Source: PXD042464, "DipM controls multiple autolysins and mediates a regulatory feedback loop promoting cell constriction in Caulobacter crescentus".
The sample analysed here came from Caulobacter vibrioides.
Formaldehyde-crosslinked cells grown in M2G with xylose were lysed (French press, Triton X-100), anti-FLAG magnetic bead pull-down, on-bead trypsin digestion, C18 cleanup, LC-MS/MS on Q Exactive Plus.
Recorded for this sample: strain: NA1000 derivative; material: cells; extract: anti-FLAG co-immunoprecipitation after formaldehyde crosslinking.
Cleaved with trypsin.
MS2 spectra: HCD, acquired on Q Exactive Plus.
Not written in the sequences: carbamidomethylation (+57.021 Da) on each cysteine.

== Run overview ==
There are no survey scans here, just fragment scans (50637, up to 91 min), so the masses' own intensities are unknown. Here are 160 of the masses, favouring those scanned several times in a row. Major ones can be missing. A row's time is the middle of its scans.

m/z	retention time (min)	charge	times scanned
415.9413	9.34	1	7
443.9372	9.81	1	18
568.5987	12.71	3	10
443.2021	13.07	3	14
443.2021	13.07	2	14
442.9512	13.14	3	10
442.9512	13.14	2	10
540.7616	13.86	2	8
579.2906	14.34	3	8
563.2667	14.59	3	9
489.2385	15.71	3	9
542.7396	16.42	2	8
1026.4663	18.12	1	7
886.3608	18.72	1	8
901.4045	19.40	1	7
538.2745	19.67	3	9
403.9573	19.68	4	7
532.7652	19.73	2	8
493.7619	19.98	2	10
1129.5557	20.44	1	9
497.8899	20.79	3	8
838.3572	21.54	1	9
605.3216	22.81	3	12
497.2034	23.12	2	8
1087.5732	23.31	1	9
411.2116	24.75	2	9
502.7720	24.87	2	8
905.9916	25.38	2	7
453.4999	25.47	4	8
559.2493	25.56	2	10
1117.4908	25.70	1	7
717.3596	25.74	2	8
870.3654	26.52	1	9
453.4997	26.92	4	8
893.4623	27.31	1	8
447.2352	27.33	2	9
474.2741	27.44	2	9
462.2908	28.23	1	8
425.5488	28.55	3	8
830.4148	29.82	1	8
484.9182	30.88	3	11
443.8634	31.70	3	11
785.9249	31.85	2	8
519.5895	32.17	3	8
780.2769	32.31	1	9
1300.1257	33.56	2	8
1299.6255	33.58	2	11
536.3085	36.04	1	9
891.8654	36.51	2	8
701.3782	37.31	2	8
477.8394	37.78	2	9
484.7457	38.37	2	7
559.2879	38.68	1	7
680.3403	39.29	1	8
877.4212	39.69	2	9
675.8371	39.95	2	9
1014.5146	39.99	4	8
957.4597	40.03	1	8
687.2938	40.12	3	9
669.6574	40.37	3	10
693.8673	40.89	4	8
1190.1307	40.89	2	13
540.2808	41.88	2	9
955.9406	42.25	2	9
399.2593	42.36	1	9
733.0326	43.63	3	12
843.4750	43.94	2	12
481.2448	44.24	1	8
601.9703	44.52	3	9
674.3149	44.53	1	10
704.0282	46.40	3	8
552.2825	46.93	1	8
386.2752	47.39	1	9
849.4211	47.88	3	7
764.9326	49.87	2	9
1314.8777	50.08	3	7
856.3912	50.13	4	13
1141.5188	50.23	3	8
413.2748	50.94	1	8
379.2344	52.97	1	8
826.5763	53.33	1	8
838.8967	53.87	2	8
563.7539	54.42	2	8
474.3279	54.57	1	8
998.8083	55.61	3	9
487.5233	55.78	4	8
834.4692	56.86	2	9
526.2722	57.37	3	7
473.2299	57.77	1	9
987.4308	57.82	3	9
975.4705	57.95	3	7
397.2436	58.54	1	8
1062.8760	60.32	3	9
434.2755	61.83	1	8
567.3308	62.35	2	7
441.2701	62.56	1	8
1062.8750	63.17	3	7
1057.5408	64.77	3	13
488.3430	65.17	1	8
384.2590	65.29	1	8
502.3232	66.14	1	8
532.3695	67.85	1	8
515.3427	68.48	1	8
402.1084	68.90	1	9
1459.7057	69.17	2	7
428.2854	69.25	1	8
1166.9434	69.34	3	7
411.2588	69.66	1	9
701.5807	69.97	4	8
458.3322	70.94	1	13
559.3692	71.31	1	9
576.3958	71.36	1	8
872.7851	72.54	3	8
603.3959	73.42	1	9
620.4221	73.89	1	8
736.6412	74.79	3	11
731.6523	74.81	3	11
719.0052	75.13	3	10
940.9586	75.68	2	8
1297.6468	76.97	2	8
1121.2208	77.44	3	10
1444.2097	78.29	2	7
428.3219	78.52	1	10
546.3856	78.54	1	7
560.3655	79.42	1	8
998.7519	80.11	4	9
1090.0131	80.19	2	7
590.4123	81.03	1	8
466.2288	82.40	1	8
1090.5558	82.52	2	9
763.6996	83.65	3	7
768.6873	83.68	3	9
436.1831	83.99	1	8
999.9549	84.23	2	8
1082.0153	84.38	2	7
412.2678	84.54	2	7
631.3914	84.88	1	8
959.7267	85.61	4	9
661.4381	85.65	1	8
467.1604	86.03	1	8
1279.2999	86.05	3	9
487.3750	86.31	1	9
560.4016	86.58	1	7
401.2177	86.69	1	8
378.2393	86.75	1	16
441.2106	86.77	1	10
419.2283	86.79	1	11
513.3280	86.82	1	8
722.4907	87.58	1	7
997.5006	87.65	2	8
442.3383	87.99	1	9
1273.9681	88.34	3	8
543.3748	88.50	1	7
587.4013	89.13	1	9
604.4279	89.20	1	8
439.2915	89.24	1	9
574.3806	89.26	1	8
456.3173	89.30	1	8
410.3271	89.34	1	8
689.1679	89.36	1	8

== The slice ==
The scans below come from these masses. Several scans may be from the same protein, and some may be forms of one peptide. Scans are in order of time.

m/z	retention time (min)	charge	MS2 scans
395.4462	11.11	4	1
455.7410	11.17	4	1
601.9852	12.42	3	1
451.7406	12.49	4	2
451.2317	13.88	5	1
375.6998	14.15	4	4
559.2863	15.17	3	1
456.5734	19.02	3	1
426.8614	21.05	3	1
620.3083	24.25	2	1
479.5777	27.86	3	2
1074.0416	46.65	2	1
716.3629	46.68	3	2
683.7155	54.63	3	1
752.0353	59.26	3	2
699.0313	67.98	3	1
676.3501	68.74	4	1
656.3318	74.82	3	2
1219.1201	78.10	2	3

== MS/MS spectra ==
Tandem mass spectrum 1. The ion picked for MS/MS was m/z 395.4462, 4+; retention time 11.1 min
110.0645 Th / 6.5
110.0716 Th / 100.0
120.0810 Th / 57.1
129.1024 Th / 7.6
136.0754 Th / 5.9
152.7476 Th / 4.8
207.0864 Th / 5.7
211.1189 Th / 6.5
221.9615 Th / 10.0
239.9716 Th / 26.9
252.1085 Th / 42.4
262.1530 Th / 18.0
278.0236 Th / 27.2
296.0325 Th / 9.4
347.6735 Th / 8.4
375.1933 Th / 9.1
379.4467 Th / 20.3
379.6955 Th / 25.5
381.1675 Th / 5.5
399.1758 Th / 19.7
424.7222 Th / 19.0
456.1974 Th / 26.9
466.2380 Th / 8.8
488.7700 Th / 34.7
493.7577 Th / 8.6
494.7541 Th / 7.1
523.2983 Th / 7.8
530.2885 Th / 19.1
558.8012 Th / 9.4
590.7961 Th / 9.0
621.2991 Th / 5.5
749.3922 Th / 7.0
Fragment annotation:
immonium H: 110.0716
immonium F: 120.0810
y1-H2O: 129.1024
immonium Y: 136.0754
b2: 252.1085
y4++: 262.1530
prec-CH4SO++++: 379.4467
prec-CH4SO++++ M+1: 379.6955
b3-H2O: 381.1675
b3: 399.1758
b4: 456.1974
y8++: 488.7700
y4: 523.2983
y10-CH4SO++: 558.8012
y10++: 590.7961
y6: 749.3922
Call: HNFGM[Oxidation]ARPEGYRK - firm, 99%
From: Acetyl-coenzyme A carboxylase carboxyl transferase subunit alpha (accA, B8H2N7)

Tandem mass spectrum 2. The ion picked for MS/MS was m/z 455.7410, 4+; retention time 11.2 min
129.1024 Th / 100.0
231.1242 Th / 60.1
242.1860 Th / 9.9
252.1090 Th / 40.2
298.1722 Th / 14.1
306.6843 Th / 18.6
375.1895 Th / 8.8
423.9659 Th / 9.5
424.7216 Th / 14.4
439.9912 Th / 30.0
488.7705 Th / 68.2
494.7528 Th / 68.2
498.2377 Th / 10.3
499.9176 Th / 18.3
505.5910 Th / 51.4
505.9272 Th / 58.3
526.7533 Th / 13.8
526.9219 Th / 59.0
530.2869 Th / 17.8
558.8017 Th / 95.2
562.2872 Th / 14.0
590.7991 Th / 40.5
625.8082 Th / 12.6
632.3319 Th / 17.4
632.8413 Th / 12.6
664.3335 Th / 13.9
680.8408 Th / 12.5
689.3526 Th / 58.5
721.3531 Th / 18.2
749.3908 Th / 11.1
Compared with scan 1, the neutral mass is about 241.18 Da heavier. Shared peaks include scan 1's y6, y8++ and y10++.
Fragment annotation:
y1-H2O: 129.1024
b2: 242.1860
y9+++: 375.1895
y8++: 488.7705
y13+++: 526.9219
y9-CH4SO++: 530.2869
y10-CH4SO++: 558.8017
y9++: 562.2872
y10++: 590.7991
y11-CH4SO++: 632.3319
y11++: 664.3335
y12-CH4SO++: 689.3526
y12++: 721.3531
y6: 749.3908
Call: LKHNFGM[Oxidation]ARPEGYRK - firm, 99%
From: Acetyl-coenzyme A carboxylase carboxyl transferase subunit alpha (accA, B8H2N7)

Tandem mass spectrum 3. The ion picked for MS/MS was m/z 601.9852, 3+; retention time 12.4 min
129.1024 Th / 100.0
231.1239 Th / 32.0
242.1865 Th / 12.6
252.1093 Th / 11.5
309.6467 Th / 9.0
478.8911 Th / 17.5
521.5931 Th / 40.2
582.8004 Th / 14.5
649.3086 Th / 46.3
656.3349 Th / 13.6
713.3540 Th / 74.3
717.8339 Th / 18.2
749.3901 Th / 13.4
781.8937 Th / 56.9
Relative to scan 2, this peptide measures about 16.00 Da lighter. Shared peaks include scan 2's b2 and y6. Shifted by that mass, divided by the ion's charge: that scan's y10++ to 582.8004, y11++ to 656.3349, y12++ to 713.3540, y13+++ to 521.5931.
Fragment annotation:
y1-H2O: 129.1024
b2: 242.1865
int(HN): 252.1093
y13+++: 521.5931
y10++: 582.8004
y11++: 656.3349
y12++: 713.3540
y6: 749.3901
y13++: 781.8937
Call: LKHNFGMARPEGYRK - good, 90%
From: Acetyl-coenzyme A carboxylase carboxyl transferase subunit alpha (accA, B8H2N7)

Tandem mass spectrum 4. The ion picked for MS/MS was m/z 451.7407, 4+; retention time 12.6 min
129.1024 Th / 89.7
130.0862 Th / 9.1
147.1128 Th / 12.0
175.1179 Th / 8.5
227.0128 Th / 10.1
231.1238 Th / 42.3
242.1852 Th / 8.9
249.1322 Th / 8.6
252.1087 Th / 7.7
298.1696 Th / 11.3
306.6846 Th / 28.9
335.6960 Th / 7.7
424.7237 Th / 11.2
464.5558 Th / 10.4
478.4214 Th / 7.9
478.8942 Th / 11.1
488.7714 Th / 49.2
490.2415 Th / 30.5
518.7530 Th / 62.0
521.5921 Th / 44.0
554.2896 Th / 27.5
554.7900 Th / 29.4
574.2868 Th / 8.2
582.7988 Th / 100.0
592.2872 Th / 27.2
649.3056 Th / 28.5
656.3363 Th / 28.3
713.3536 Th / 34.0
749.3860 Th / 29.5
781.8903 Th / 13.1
The same neutral mass as scan 3, at another charge and at about the same time. The peaks in common include that scan's b2, y6, y10++, y11++, y12++, y13++ and y13+++.
Fragment annotation:
y1-H2O: 129.1024
y1-NH3: 130.0862
y1: 147.1128
b2: 242.1852
int(HN): 252.1087
y8++: 488.7714
y13+++: 521.5921
y9++: 554.2896
y9++ M+1: 554.7900
y10-NH3++: 574.2868
y10++: 582.7988
y11++: 656.3363
y12++: 713.3536
y6: 749.3860
y13++: 781.8903
Call: LKHNFGMARPEGYRK - firm, 99%
From: Acetyl-coenzyme A carboxylase carboxyl transferase subunit alpha (accA, B8H2N7)

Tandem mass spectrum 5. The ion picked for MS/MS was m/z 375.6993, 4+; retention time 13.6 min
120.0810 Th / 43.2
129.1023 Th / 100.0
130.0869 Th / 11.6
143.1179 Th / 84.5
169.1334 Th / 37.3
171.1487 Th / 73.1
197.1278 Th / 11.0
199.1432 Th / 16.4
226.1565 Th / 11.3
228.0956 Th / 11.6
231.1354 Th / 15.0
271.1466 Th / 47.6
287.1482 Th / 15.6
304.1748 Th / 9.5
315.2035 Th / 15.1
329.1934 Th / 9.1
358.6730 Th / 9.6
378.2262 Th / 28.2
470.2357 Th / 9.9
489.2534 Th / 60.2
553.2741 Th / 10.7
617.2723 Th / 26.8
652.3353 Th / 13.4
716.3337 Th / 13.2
Fragment annotation:
immonium F: 120.0810
y1-H2O: 129.1023
y1-NH3: 130.0869
b2-NH3: 287.1482
b2: 304.1748
y6++: 358.6730
y4: 470.2357
b4: 489.2534
y5-CH4SO: 553.2741
y5: 617.2723
y6-CH4SO: 652.3353
y6: 716.3337
Call: FRGQPVVVM[Oxidation]GHEK - good, 90%
From: Acetyl-coenzyme A carboxylase carboxyl transferase subunit alpha (accA, B8H2N7)

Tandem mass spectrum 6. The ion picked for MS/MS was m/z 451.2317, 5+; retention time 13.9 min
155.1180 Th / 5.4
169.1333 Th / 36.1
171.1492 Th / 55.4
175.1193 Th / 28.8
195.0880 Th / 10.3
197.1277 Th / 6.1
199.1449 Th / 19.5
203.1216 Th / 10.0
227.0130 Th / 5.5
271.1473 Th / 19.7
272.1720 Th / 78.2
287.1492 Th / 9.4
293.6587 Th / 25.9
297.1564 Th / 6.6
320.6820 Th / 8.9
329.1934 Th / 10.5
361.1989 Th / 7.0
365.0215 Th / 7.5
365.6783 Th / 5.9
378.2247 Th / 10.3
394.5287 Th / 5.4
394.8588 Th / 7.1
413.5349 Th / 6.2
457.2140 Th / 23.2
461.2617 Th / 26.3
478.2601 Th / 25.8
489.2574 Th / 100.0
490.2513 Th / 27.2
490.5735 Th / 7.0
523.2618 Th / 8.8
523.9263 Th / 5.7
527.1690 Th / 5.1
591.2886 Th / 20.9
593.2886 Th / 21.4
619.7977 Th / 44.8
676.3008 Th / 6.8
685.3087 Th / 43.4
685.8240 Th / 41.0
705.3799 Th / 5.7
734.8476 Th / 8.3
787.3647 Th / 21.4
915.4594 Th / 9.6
Fragment annotation:
int(PV-CO): 169.1333
int(VV-CO): 171.1492
y1: 175.1193
int(GH): 195.0880
int(PV): 197.1277
int(VV): 199.1449
b2-NH3: 287.1492
b5++: 293.6587
b3: 361.1989
y6++: 365.6783
y10+++: 394.5287
y11+++: 413.5349
y12+++: 457.2140
a4: 461.2617
y4: 478.2601
b4: 489.2574
y14+++: 523.2618
y10++: 591.2886
y5: 593.2886
y11++: 619.7977
y13++: 734.8476
y7: 787.3647
y8: 915.4594
Call: FRGQPVVVMGHEKGHDTTTR - firm, 99%
From: Acetyl-coenzyme A carboxylase carboxyl transferase subunit alpha (accA, B8H2N7)

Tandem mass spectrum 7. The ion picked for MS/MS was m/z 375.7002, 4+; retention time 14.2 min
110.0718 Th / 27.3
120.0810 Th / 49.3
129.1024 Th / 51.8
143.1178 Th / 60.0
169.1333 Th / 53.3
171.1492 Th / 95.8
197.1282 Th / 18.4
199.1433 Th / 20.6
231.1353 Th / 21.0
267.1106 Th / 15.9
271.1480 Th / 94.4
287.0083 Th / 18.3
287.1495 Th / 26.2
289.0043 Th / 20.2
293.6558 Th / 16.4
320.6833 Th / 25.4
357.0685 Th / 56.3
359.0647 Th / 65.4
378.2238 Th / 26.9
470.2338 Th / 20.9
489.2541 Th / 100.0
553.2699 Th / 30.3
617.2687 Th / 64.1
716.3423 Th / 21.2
The same precursor as scan 5. Recurring here: scan 5's b4, y4, y5 and y6.
Fragment annotation:
immonium H: 110.0718
immonium F: 120.0810
y1-H2O: 129.1024
b2-NH3: 287.1495
b5++: 293.6558
y4: 470.2338
b4: 489.2541
y5-CH4SO: 553.2699
y5: 617.2687
y6: 716.3423
Call: FRGQPVVVM[Oxidation]GHEK - good, 90%
From: Acetyl-coenzyme A carboxylase carboxyl transferase subunit alpha (accA, B8H2N7)

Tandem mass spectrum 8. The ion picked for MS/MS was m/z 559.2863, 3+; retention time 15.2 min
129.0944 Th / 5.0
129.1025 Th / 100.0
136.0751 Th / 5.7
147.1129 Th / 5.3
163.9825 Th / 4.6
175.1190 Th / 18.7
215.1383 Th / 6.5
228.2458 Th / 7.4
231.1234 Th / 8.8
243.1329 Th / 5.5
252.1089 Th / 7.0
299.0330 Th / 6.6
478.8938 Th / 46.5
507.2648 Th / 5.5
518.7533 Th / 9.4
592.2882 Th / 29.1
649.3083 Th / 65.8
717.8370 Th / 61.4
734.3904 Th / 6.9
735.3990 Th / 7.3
Against scan 4, this peptide measures about 128.10 Da lighter. Shifted by that mass, divided by the ion's charge: scan 4's y10++ to 518.7533 (y9++ here), y11++ to 592.2882 (y10++ here), y12++ to 649.3083 (y11++ here), y13++ to 717.8370 (y12++ here), y13+++ to 478.8938 (y12+++ here).
Fragment annotation:
immonium Y: 136.0751
y1: 175.1190
int(HN): 252.1089
y12+++: 478.8938
y9++: 518.7533
y10++: 592.2882
y11++: 649.3083
y12++: 717.8370
Call: LKHNFGMARPEGYR - good, 90%
From: Acetyl-coenzyme A carboxylase carboxyl transferase subunit alpha (accA, B8H2N7)

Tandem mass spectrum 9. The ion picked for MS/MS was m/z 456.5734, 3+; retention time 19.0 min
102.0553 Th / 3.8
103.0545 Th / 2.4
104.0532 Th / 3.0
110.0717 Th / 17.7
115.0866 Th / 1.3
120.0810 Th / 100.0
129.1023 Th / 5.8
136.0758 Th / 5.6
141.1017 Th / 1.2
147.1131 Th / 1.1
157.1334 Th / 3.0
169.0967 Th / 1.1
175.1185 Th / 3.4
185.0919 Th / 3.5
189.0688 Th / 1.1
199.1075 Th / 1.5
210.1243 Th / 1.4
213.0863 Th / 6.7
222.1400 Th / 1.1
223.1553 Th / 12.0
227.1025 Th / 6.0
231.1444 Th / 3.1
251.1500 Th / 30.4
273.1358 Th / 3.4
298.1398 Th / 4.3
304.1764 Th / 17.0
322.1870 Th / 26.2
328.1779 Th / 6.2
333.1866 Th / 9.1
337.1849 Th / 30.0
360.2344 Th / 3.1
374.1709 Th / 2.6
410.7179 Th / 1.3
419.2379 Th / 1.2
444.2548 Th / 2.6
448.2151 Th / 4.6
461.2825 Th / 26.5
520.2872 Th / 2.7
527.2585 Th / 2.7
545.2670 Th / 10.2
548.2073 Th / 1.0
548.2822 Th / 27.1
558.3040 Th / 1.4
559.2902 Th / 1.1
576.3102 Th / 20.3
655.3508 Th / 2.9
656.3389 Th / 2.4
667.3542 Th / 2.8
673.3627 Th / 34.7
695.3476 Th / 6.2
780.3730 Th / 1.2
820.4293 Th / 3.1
Fragment annotation:
immonium E: 102.0553
immonium H: 110.0717
immonium F: 120.0810
y1-H2O: 129.1023
int(AP-CO): 141.1017
y1: 147.1131
int(AP): 169.0967
int(PD-CO): 185.0919
int(PE-CO): 199.1075
b4++: 210.1243
int(PD): 213.0863
y4-H2O++: 222.1400
a2: 223.1553
int(PE): 227.1025
y4++: 231.1444
b2: 251.1500
int(APE): 298.1398
b3-H2O: 304.1764
b3: 322.1870
y6-H2O++: 328.1779
y6++: 337.1849
y3: 360.2344
int(PEF): 374.1709
y7++: 410.7179
b4: 419.2379
y4-NH3: 444.2548
y4: 461.2825
a5: 520.2872
int(PDTGR): 527.2585
b5: 548.2822
y5-H2O: 558.3040
y10++: 559.2902
y5: 576.3102
y6-H2O: 655.3508
y6-NH3: 656.3389
a6: 667.3542
y6: 673.3627
b6: 695.3476
y7: 820.4293
Call: HLAPEFPDTGRK - firm, 99%
From: Phosphomethylpyrimidine synthase (thiC, B8GX84)

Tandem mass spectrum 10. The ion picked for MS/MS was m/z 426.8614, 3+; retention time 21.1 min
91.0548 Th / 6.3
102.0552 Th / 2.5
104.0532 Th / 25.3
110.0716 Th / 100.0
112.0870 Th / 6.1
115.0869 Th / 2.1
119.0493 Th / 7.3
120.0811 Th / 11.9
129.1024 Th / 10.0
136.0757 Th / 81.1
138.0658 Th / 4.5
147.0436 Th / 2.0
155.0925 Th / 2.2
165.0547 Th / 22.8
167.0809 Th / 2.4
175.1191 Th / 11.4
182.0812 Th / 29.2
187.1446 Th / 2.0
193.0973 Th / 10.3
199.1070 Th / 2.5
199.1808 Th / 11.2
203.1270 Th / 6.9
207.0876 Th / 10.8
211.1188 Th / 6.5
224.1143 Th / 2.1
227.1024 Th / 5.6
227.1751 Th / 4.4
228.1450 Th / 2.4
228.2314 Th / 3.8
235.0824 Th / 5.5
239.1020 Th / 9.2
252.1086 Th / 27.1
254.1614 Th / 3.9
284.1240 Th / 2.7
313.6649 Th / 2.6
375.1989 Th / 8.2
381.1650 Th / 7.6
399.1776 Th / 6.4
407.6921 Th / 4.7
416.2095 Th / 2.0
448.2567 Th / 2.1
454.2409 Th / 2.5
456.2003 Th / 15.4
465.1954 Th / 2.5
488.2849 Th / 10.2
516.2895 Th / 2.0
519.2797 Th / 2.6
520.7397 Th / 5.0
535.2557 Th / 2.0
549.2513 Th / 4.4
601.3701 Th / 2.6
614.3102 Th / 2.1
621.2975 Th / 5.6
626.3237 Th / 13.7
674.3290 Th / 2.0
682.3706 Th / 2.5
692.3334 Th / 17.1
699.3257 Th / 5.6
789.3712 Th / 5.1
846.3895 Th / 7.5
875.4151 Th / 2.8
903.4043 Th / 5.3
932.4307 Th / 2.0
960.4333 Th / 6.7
Against scan 1, the neutral mass is about 300.19 Da lighter. Shared peaks include that scan's b2, b3 and b4.
Fragment annotation:
immonium E: 102.0552
immonium M: 104.0532
immonium H: 110.0716
immonium R-NH3: 112.0870
immonium F: 120.0811
immonium Y: 136.0757
y1: 182.0812
int(PE-CO): 199.1070
a2: 224.1143
int(PE): 227.1024
int(AR): 228.1450
b2-NH3: 235.0824
y2: 239.1020
b2: 252.1086
int(RP): 254.1614
int(PEG): 284.1240
b3-H2O: 381.1650
b3: 399.1776
b7++: 407.6921
int(GMAR): 416.2095
int(ARPE): 454.2409
b4: 456.2003
y4: 465.1954
b9++: 520.7397
b10++: 549.2513
y5: 621.2975
y6-H2O: 674.3290
y6: 692.3334
Call: HNFGMARPEGY - firm, 99%
From: Acetyl-coenzyme A carboxylase carboxyl transferase subunit alpha (accA, B8H2N7)

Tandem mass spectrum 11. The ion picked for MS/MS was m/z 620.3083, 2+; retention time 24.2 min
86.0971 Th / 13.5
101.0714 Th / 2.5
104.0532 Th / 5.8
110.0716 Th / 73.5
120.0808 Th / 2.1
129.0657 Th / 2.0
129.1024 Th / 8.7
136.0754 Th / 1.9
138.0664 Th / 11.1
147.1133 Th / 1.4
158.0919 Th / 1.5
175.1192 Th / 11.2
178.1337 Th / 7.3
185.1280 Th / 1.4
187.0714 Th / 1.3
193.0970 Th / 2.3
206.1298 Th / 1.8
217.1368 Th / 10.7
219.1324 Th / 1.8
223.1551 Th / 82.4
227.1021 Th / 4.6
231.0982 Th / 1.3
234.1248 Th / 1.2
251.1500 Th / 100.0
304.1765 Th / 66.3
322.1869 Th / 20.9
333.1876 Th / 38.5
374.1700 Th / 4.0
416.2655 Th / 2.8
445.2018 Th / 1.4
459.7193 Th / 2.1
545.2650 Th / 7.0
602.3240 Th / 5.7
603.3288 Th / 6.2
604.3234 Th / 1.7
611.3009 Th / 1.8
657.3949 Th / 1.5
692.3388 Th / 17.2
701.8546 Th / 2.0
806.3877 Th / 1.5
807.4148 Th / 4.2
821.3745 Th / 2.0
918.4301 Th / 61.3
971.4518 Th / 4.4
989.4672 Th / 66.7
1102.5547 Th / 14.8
Relative to scan 9, this peptide measures about 128.10 Da lighter. The peaks in common include scan 9's b2 and b3. Shifted by that mass: that scan's y4 to 333.1876 (y3 here), y6 to 545.2650 (y5 here), y7 to 692.3388 (y6 here).
Fragment annotation:
immonium L/I: 86.0971
immonium H: 110.0716
immonium F: 120.0808
y1-NH3: 158.0919
y1: 175.1192
int(LA): 185.1280
a2: 223.1551
int(PE): 227.1021
b2: 251.1500
b3-H2O: 304.1765
b3: 322.1869
y3: 333.1876
int(PEF): 374.1700
y8++: 459.7193
y5: 545.2650
prec-H2O++: 611.3009
y6: 692.3388
y7: 821.3745
y8: 918.4301
y9-H2O: 971.4518
y9: 989.4672
y10: 1102.5547
Call: HLAPEFPDTGR - firm, 99%
From: Phosphomethylpyrimidine synthase (thiC, B8GX84)

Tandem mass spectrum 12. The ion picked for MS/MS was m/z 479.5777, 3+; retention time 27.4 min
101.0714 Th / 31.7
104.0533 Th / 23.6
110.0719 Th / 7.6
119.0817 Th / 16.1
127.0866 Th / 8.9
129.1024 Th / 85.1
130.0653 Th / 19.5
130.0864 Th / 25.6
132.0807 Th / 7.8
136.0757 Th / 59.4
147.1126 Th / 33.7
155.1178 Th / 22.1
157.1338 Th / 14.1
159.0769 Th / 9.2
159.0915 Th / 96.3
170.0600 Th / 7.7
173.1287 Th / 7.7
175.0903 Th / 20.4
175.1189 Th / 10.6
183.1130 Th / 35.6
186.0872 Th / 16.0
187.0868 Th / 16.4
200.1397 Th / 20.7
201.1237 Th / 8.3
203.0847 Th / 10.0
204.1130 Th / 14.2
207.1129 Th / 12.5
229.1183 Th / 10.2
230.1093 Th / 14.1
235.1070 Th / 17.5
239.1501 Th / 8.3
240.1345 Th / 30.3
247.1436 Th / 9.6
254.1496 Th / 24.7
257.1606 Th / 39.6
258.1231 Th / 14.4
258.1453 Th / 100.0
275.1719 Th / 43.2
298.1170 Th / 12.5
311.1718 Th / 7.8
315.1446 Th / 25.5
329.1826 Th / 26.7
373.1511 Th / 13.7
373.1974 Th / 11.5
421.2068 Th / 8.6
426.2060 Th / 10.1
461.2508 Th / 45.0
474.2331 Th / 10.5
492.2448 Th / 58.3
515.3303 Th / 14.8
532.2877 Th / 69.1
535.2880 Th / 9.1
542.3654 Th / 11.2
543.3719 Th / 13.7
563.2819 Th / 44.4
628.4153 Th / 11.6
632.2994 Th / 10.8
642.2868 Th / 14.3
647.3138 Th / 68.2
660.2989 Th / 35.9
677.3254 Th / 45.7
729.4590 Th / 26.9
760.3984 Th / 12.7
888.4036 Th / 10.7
Fragment annotation:
immonium Q: 101.0714
y1-H2O: 129.1024
y1-NH3: 130.0864
immonium Y: 136.0757
y1: 147.1126
immonium W: 159.0915
int(AN): 186.0872
int(LD-CO): 201.1237
int(AY-CO): 207.1129
int(LD): 229.1183
int(AY): 235.1070
b2-H2O: 240.1345
y2-H2O: 257.1606
int(AW): 258.1231
b2: 258.1453
y2: 275.1719
b3-H2O: 311.1718
int(WQ): 315.1446
b3: 329.1826
int(DAW): 373.1511
y3: 461.2508
b4-H2O: 474.2331
b4: 492.2448
y4: 532.2877
a5: 535.2880
b5: 563.2819
y5: 647.3138
b6-NH3: 660.2989
b6: 677.3254
y6: 760.3984
b8-NH3: 888.4036
Call: KEAYANLDAWQK - firm, 99%
From: Acetyl-coenzyme A carboxylase carboxyl transferase subunit alpha (accA, B8H2N7)

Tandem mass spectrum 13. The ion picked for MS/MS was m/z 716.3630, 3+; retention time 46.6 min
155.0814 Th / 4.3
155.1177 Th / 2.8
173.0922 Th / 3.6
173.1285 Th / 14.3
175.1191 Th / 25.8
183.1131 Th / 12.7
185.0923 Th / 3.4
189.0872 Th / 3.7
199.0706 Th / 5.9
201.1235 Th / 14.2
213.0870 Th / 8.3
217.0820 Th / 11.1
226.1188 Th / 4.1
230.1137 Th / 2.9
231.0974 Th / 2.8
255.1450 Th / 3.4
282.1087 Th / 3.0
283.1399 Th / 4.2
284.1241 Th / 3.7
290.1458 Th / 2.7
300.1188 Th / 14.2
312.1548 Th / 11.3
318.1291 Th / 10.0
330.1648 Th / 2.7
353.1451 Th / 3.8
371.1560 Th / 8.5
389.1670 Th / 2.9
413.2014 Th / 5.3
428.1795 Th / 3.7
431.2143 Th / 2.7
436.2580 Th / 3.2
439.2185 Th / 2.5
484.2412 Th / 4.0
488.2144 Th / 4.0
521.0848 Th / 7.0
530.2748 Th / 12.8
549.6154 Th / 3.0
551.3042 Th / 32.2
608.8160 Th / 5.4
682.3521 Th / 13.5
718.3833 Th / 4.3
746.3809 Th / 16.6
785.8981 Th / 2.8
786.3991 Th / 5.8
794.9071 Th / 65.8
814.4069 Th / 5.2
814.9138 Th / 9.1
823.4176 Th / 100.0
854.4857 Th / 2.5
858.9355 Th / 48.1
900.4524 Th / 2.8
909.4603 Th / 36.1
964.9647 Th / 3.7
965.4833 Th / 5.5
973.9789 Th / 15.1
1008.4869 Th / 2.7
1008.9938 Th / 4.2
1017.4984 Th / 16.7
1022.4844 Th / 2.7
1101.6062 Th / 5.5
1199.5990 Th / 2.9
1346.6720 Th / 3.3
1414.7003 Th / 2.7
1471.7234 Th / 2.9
Fragment annotation:
int(GP): 155.0814
int(TA): 173.0922
a2: 173.1285
y1: 175.1191
b2-H2O: 183.1131
int(SE-CO): 189.0872
int(SE-H2O): 199.0706
b2: 201.1235
int(ET-H2O): 213.0870
int(SE): 217.0820
int(AGP): 226.1188
int(TAG): 230.1137
int(ET): 231.0974
int(AGPG): 283.1399
y2: 290.1458
int(SET-H2O): 300.1188
b3-H2O: 312.1548
int(SET): 318.1291
b3: 330.1648
int(SETA): 389.1670
b4-H2O: 413.2014
b4: 431.2143
y7++: 436.2580
b5-H2O: 484.2412
int(PGAFD): 488.2144
y9++: 551.3042
y10++: 608.8160
y11++: 682.3521
y13++: 746.3809
y14-H2O++: 785.8981
y14-NH3++: 786.3991
y14++: 794.9071
y15-H2O++: 814.4069
y15-H2O++ M+1: 814.9138
y15++: 823.4176
y7-NH3: 854.4857
y16++: 858.9355
y17-H2O++: 900.4524
y17++: 909.4603
y18++: 973.9789
y19-H2O++: 1008.4869
y19-NH3++: 1008.9938
y19++: 1017.4984
y9: 1101.6062
y10-NH3: 1199.5990
y11-NH3: 1346.6720
Call: LSETAGPGAFDTEIQALRDR - firm, 99%
From: Acetyl-coenzyme A carboxylase carboxyl transferase subunit alpha (accA, B8H2N7)

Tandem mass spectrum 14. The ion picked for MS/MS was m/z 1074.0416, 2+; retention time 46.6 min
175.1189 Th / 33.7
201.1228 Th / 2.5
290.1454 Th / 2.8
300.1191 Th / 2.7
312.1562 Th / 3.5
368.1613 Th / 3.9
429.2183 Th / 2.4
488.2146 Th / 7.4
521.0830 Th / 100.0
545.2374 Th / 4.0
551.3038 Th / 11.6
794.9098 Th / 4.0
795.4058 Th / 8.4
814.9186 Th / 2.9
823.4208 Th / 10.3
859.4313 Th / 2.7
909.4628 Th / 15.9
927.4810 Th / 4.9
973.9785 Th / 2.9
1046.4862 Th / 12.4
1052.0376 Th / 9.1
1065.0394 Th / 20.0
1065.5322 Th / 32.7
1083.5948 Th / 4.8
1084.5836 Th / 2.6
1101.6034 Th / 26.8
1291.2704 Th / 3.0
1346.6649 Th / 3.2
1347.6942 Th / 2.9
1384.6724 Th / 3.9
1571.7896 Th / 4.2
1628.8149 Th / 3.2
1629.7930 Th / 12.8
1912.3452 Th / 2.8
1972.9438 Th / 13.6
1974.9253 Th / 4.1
Same neutral mass as scan 13, in a different charge state and at about the same time. The peaks in common include that scan's b2, y1, y2, y9, y14++, y15++, y17++ and y18++.
Fragment annotation:
y1: 175.1189
b2: 201.1228
y2: 290.1454
b3-H2O: 312.1562
y3-NH3: 429.2183
int(PGAFD): 488.2146
y14++: 794.9098
y15-NH3++: 814.9186
y15++: 823.4208
y17++: 909.4628
y18++: 973.9785
b11: 1046.4862
prec-H2O++: 1065.0394
prec-NH3++: 1065.5322
y9-H2O: 1083.5948
y9-NH3: 1084.5836
y9: 1101.6034
y11-NH3: 1346.6649
y14-NH3: 1571.7896
y15-NH3: 1628.8149
b19: 1972.9438
Call: LSETAGPGAFDTEIQALRDR - good, 90%
From: Acetyl-coenzyme A carboxylase carboxyl transferase subunit alpha (accA, B8H2N7)

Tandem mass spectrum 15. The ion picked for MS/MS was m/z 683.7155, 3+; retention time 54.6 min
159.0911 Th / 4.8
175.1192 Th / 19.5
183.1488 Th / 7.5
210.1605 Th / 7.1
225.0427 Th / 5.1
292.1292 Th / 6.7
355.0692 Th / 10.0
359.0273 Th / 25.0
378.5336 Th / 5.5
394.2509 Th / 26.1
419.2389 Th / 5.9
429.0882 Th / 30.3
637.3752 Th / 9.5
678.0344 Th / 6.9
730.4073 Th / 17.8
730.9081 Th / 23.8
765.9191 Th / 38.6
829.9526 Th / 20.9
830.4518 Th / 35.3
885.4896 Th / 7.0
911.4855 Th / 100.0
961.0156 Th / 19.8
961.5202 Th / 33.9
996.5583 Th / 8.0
Fragment annotation:
y1: 175.1192
b2-H2O: 210.1605
int(YQ): 292.1292
y6++: 394.2509
y3: 419.2389
y10++: 637.3752
prec-NH3+++: 678.0344
y12++: 730.4073
y12++ M+1: 730.9081
y13++: 765.9191
y14++: 829.9526
y14++ M+1: 830.4518
y15++: 911.4855
y16++: 961.0156
y16++ M+1: 961.5202
y8-NH3: 996.5583
Call: KVYQAGELFPELRVPFR - firm, 99%
From: Phosphomethylpyrimidine synthase (thiC, B8GX84)

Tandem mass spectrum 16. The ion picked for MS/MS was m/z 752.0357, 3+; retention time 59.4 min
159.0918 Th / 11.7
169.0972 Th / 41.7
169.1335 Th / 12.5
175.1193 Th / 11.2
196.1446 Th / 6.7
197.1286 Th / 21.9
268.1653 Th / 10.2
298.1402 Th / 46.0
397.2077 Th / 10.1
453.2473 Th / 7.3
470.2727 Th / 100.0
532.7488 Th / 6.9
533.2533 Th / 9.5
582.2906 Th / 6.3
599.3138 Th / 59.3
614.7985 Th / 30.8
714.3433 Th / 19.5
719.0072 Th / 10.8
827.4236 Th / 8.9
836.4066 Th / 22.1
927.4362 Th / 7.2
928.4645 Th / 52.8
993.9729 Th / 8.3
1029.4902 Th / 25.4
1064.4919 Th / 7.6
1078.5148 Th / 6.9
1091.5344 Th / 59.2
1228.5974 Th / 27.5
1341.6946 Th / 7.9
Fragment annotation:
immonium W: 159.0918
int(PA): 169.0972
a2: 169.1335
y1: 175.1193
b2: 197.1286
b3: 268.1653
int(PAE): 298.1402
b4: 397.2077
y4-NH3: 453.2473
y4: 470.2727
b10++: 582.2906
y5: 599.3138
y10++: 614.7985
y6: 714.3433
y7: 827.4236
y14++: 836.4066
y8: 928.4645
y16++: 993.9729
y17++: 1029.4902
y9: 1091.5344
y10: 1228.5974
y11: 1341.6946
Call: VPAEWSGWLHYTLDEPPTR - firm, 99%
From: NADH dehydrogenase (CCNA_01964, A0A0H3C8M7)

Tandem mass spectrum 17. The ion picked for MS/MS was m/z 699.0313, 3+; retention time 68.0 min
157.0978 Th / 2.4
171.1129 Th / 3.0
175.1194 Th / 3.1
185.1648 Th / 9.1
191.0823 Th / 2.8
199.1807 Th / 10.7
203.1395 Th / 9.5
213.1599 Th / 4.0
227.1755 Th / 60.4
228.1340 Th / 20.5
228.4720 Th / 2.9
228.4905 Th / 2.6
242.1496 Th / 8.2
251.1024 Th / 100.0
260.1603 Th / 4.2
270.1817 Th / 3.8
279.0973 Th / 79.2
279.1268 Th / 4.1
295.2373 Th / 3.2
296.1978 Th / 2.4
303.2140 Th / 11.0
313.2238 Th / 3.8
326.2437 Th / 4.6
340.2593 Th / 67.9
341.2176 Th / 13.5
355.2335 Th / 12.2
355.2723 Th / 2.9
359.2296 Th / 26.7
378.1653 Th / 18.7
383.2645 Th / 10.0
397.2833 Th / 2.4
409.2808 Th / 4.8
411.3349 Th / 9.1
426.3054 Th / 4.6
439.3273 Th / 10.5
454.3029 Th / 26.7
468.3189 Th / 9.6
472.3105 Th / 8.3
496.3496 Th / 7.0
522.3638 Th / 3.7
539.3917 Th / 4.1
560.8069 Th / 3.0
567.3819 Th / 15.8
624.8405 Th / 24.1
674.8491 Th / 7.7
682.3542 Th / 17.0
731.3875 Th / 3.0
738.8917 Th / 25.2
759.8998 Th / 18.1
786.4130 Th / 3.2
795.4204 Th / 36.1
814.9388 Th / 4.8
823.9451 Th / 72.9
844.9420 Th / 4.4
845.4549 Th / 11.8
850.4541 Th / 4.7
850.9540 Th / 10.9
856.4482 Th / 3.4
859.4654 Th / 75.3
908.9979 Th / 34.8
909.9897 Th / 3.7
Fragment annotation:
int(VA): 171.1129
int(LI-CO): 199.1807
int(LI): 227.1755
int(VAG): 228.1340
int(AGL): 242.1496
a2: 251.1024
b2: 279.0973
y2: 303.2140
int(VAGL): 341.2176
int(AGLI): 355.2335
b3: 378.1653
y10++: 624.8405
y11++: 682.3542
y12++: 738.8917
y14-H2O++: 814.9388
y14++: 823.9451
y15-H2O++: 850.4541
y15-NH3++: 850.9540
y15++: 859.4654
y16++: 908.9979
Call: DYVAGLIDEFVELRGDRK - good, 90%
From: Acetyl-coenzyme A carboxylase carboxyl transferase subunit alpha (accA, B8H2N7)

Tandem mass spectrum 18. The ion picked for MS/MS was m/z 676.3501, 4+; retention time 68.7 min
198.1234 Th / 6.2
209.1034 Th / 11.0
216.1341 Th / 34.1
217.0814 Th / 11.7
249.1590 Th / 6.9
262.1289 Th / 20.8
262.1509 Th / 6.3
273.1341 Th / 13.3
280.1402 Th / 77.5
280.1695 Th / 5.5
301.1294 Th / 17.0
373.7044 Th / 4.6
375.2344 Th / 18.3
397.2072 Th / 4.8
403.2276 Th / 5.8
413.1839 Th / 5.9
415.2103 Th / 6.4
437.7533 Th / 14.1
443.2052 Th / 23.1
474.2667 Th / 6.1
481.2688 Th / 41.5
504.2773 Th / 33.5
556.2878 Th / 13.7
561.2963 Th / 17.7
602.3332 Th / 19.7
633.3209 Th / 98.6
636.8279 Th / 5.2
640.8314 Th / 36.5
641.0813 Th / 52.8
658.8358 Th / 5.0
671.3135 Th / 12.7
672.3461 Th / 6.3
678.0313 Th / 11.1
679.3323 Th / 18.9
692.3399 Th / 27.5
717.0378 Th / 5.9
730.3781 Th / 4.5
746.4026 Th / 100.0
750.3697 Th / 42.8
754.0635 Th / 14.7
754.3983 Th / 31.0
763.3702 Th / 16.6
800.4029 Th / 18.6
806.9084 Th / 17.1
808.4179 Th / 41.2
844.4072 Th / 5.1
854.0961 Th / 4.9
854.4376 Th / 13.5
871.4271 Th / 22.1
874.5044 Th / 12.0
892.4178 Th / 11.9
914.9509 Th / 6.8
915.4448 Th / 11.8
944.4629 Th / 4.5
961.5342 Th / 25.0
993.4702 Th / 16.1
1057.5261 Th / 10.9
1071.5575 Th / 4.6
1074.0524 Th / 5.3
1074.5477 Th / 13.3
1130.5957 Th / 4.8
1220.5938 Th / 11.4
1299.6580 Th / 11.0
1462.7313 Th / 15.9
Fragment annotation:
int(SK-H2O): 198.1234
int(AH): 209.1034
int(SK): 216.1341
int(ES): 217.0814
b3-H2O: 262.1289
y2: 262.1509
int(HY-CO): 273.1341
b3: 280.1402
int(HY): 301.1294
y6++: 373.7044
y3: 375.2344
int(PIAD): 397.2072
a4: 415.2103
y7++: 437.7533
b4: 443.2052
y8++: 481.2688
y4: 504.2773
b5: 556.2878
y10++: 602.3332
y5: 633.3209
y21++++: 640.8314
y21++++ M+1: 641.0813
b6: 671.3135
y17+++: 678.0313
y6: 746.4026
b13++: 750.3697
y19+++: 754.0635
y19+++ M+1: 754.3983
b14++: 806.9084
y20+++: 808.4179
b15++: 871.4271
y7: 874.5044
b16++: 914.9509
b16++ M+1: 915.4448
y8: 961.5342
y18++: 1074.0524
y18++ M+1: 1074.5477
y19++: 1130.5957
Call: AAHYLDFERPIADLESKIEELSR - firm, 99%
From: Acetyl-coenzyme A carboxylase carboxyl transferase subunit alpha (accA, B8H2N7)

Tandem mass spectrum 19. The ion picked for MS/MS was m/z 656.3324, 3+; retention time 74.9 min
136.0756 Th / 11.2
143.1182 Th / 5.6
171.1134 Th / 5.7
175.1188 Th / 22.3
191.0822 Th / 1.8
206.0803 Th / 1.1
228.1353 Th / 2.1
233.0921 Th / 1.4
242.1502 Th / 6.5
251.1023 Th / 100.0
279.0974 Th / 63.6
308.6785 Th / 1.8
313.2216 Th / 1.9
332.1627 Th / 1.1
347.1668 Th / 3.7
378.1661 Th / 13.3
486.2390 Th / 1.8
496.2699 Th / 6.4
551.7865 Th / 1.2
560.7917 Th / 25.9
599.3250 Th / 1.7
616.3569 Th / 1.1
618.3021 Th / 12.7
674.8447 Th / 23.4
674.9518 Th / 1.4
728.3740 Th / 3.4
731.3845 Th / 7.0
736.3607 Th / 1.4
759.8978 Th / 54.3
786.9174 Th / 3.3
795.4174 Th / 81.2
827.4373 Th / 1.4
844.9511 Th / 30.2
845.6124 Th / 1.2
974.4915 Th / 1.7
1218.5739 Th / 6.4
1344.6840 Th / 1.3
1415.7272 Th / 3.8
Relative to scan 17, the neutral mass is about 128.10 Da lighter. Shared peaks include scan 17's b2 and b3. Moved by the same mass, divided by the ion's charge: scan 17's y2 to 175.1188 (y1 here), y10++ to 560.7917 (y9++ here), y11++ to 618.3021 (y10++ here), y12++ to 674.8447 (y11++ here), y14++ to 759.8978 (y13++ here).
Fragment annotation:
immonium Y: 136.0756
int(VA-CO): 143.1182
int(VA): 171.1134
y1: 175.1188
int(VAG): 228.1353
int(AGL): 242.1502
a2: 251.1023
b2: 279.0974
y5++: 308.6785
y3: 347.1668
b3: 378.1661
y4-NH3: 486.2390
y8++: 496.2699
y9-H2O++: 551.7865
y9++: 560.7917
y5-NH3: 599.3250
y5: 616.3569
y10++: 618.3021
y11++: 674.8447
y6-NH3: 728.3740
y12++: 731.3845
y13++: 759.8978
y14++: 795.4174
y7-NH3: 827.4373
y15++: 844.9511
y10-NH3: 1218.5739
Call: DYVAGLIDEFVELRGDR - firm, 99%
From: Acetyl-coenzyme A carboxylase carboxyl transferase subunit alpha (accA, B8H2N7)

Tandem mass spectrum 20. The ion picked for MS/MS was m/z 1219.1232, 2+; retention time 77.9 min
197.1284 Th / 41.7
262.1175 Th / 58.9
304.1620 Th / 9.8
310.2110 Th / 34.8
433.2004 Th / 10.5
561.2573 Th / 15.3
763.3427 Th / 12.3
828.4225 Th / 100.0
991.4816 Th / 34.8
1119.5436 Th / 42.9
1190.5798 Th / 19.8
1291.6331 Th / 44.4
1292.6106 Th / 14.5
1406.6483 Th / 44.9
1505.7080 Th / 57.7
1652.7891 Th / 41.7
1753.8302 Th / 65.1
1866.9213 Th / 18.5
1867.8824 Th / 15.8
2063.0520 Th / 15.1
Fragment annotation:
int(PV): 197.1284
b2: 262.1175
y2: 304.1620
int(LPV): 310.2110
y3: 433.2004
y5: 561.2573
y8: 828.4225
y9: 991.4816
y11: 1119.5436
y12: 1190.5798
y13: 1291.6331
y14: 1406.6483
y15: 1505.7080
y16: 1652.7891
y17: 1753.8302
y18: 1866.9213
y20: 2063.0520
Call: FNLPVITFVDTAGAYPGLGAEER - firm, 99%
From: Acetyl-coenzyme A carboxylase carboxyl transferase subunit alpha (accA, B8H2N7)

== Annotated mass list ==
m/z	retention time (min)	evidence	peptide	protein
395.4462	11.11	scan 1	HNFGM[Oxidation]ARPEGYRK	accA
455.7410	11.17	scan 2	LKHNFGM[Oxidation]ARPEGYRK	accA
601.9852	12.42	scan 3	LKHNFGMARPEGYRK	accA
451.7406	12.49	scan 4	LKHNFGMARPEGYRK	accA
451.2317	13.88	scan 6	FRGQPVVVMGHEKGHDTTTR	accA
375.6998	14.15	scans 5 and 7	FRGQPVVVM[Oxidation]GHEK	accA
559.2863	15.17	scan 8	LKHNFGMARPEGYR	accA
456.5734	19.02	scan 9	HLAPEFPDTGRK	thiC
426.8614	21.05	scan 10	HNFGMARPEGY	accA
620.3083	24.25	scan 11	HLAPEFPDTGR	thiC
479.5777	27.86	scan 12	KEAYANLDAWQK	accA
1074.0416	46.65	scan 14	LSETAGPGAFDTEIQALRDR	accA
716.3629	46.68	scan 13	LSETAGPGAFDTEIQALRDR	accA
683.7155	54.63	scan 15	KVYQAGELFPELRVPFR	thiC
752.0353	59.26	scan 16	VPAEWSGWLHYTLDEPPTR	NADH dehydrogenase (A0A0H3C8M7)
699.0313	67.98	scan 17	DYVAGLIDEFVELRGDRK	accA
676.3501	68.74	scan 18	AAHYLDFERPIADLESKIEELSR	accA
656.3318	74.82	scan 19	DYVAGLIDEFVELRGDR	accA
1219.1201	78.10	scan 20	FNLPVITFVDTAGAYPGLGAEER	accA

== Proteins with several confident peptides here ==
- Scans 1, 2, 3, 4, 5, 6, 7, 8, 10, 12, 13, 14, 17, 18, 19 and 20: 12 peptides of Acetyl-coenzyme A carboxylase carboxyl transferase subunit alpha (accA, B8H2N7). These scans cover residues 2-44, 50-61, 75-92, 106-140 and 151-173 of its 320 residues.
- Scans 9, 11 and 15: 3 peptides of Phosphomethylpyrimidine synthase (thiC, B8GX84). These scans cover residues 24-40 and 110-121 of its 612 residues.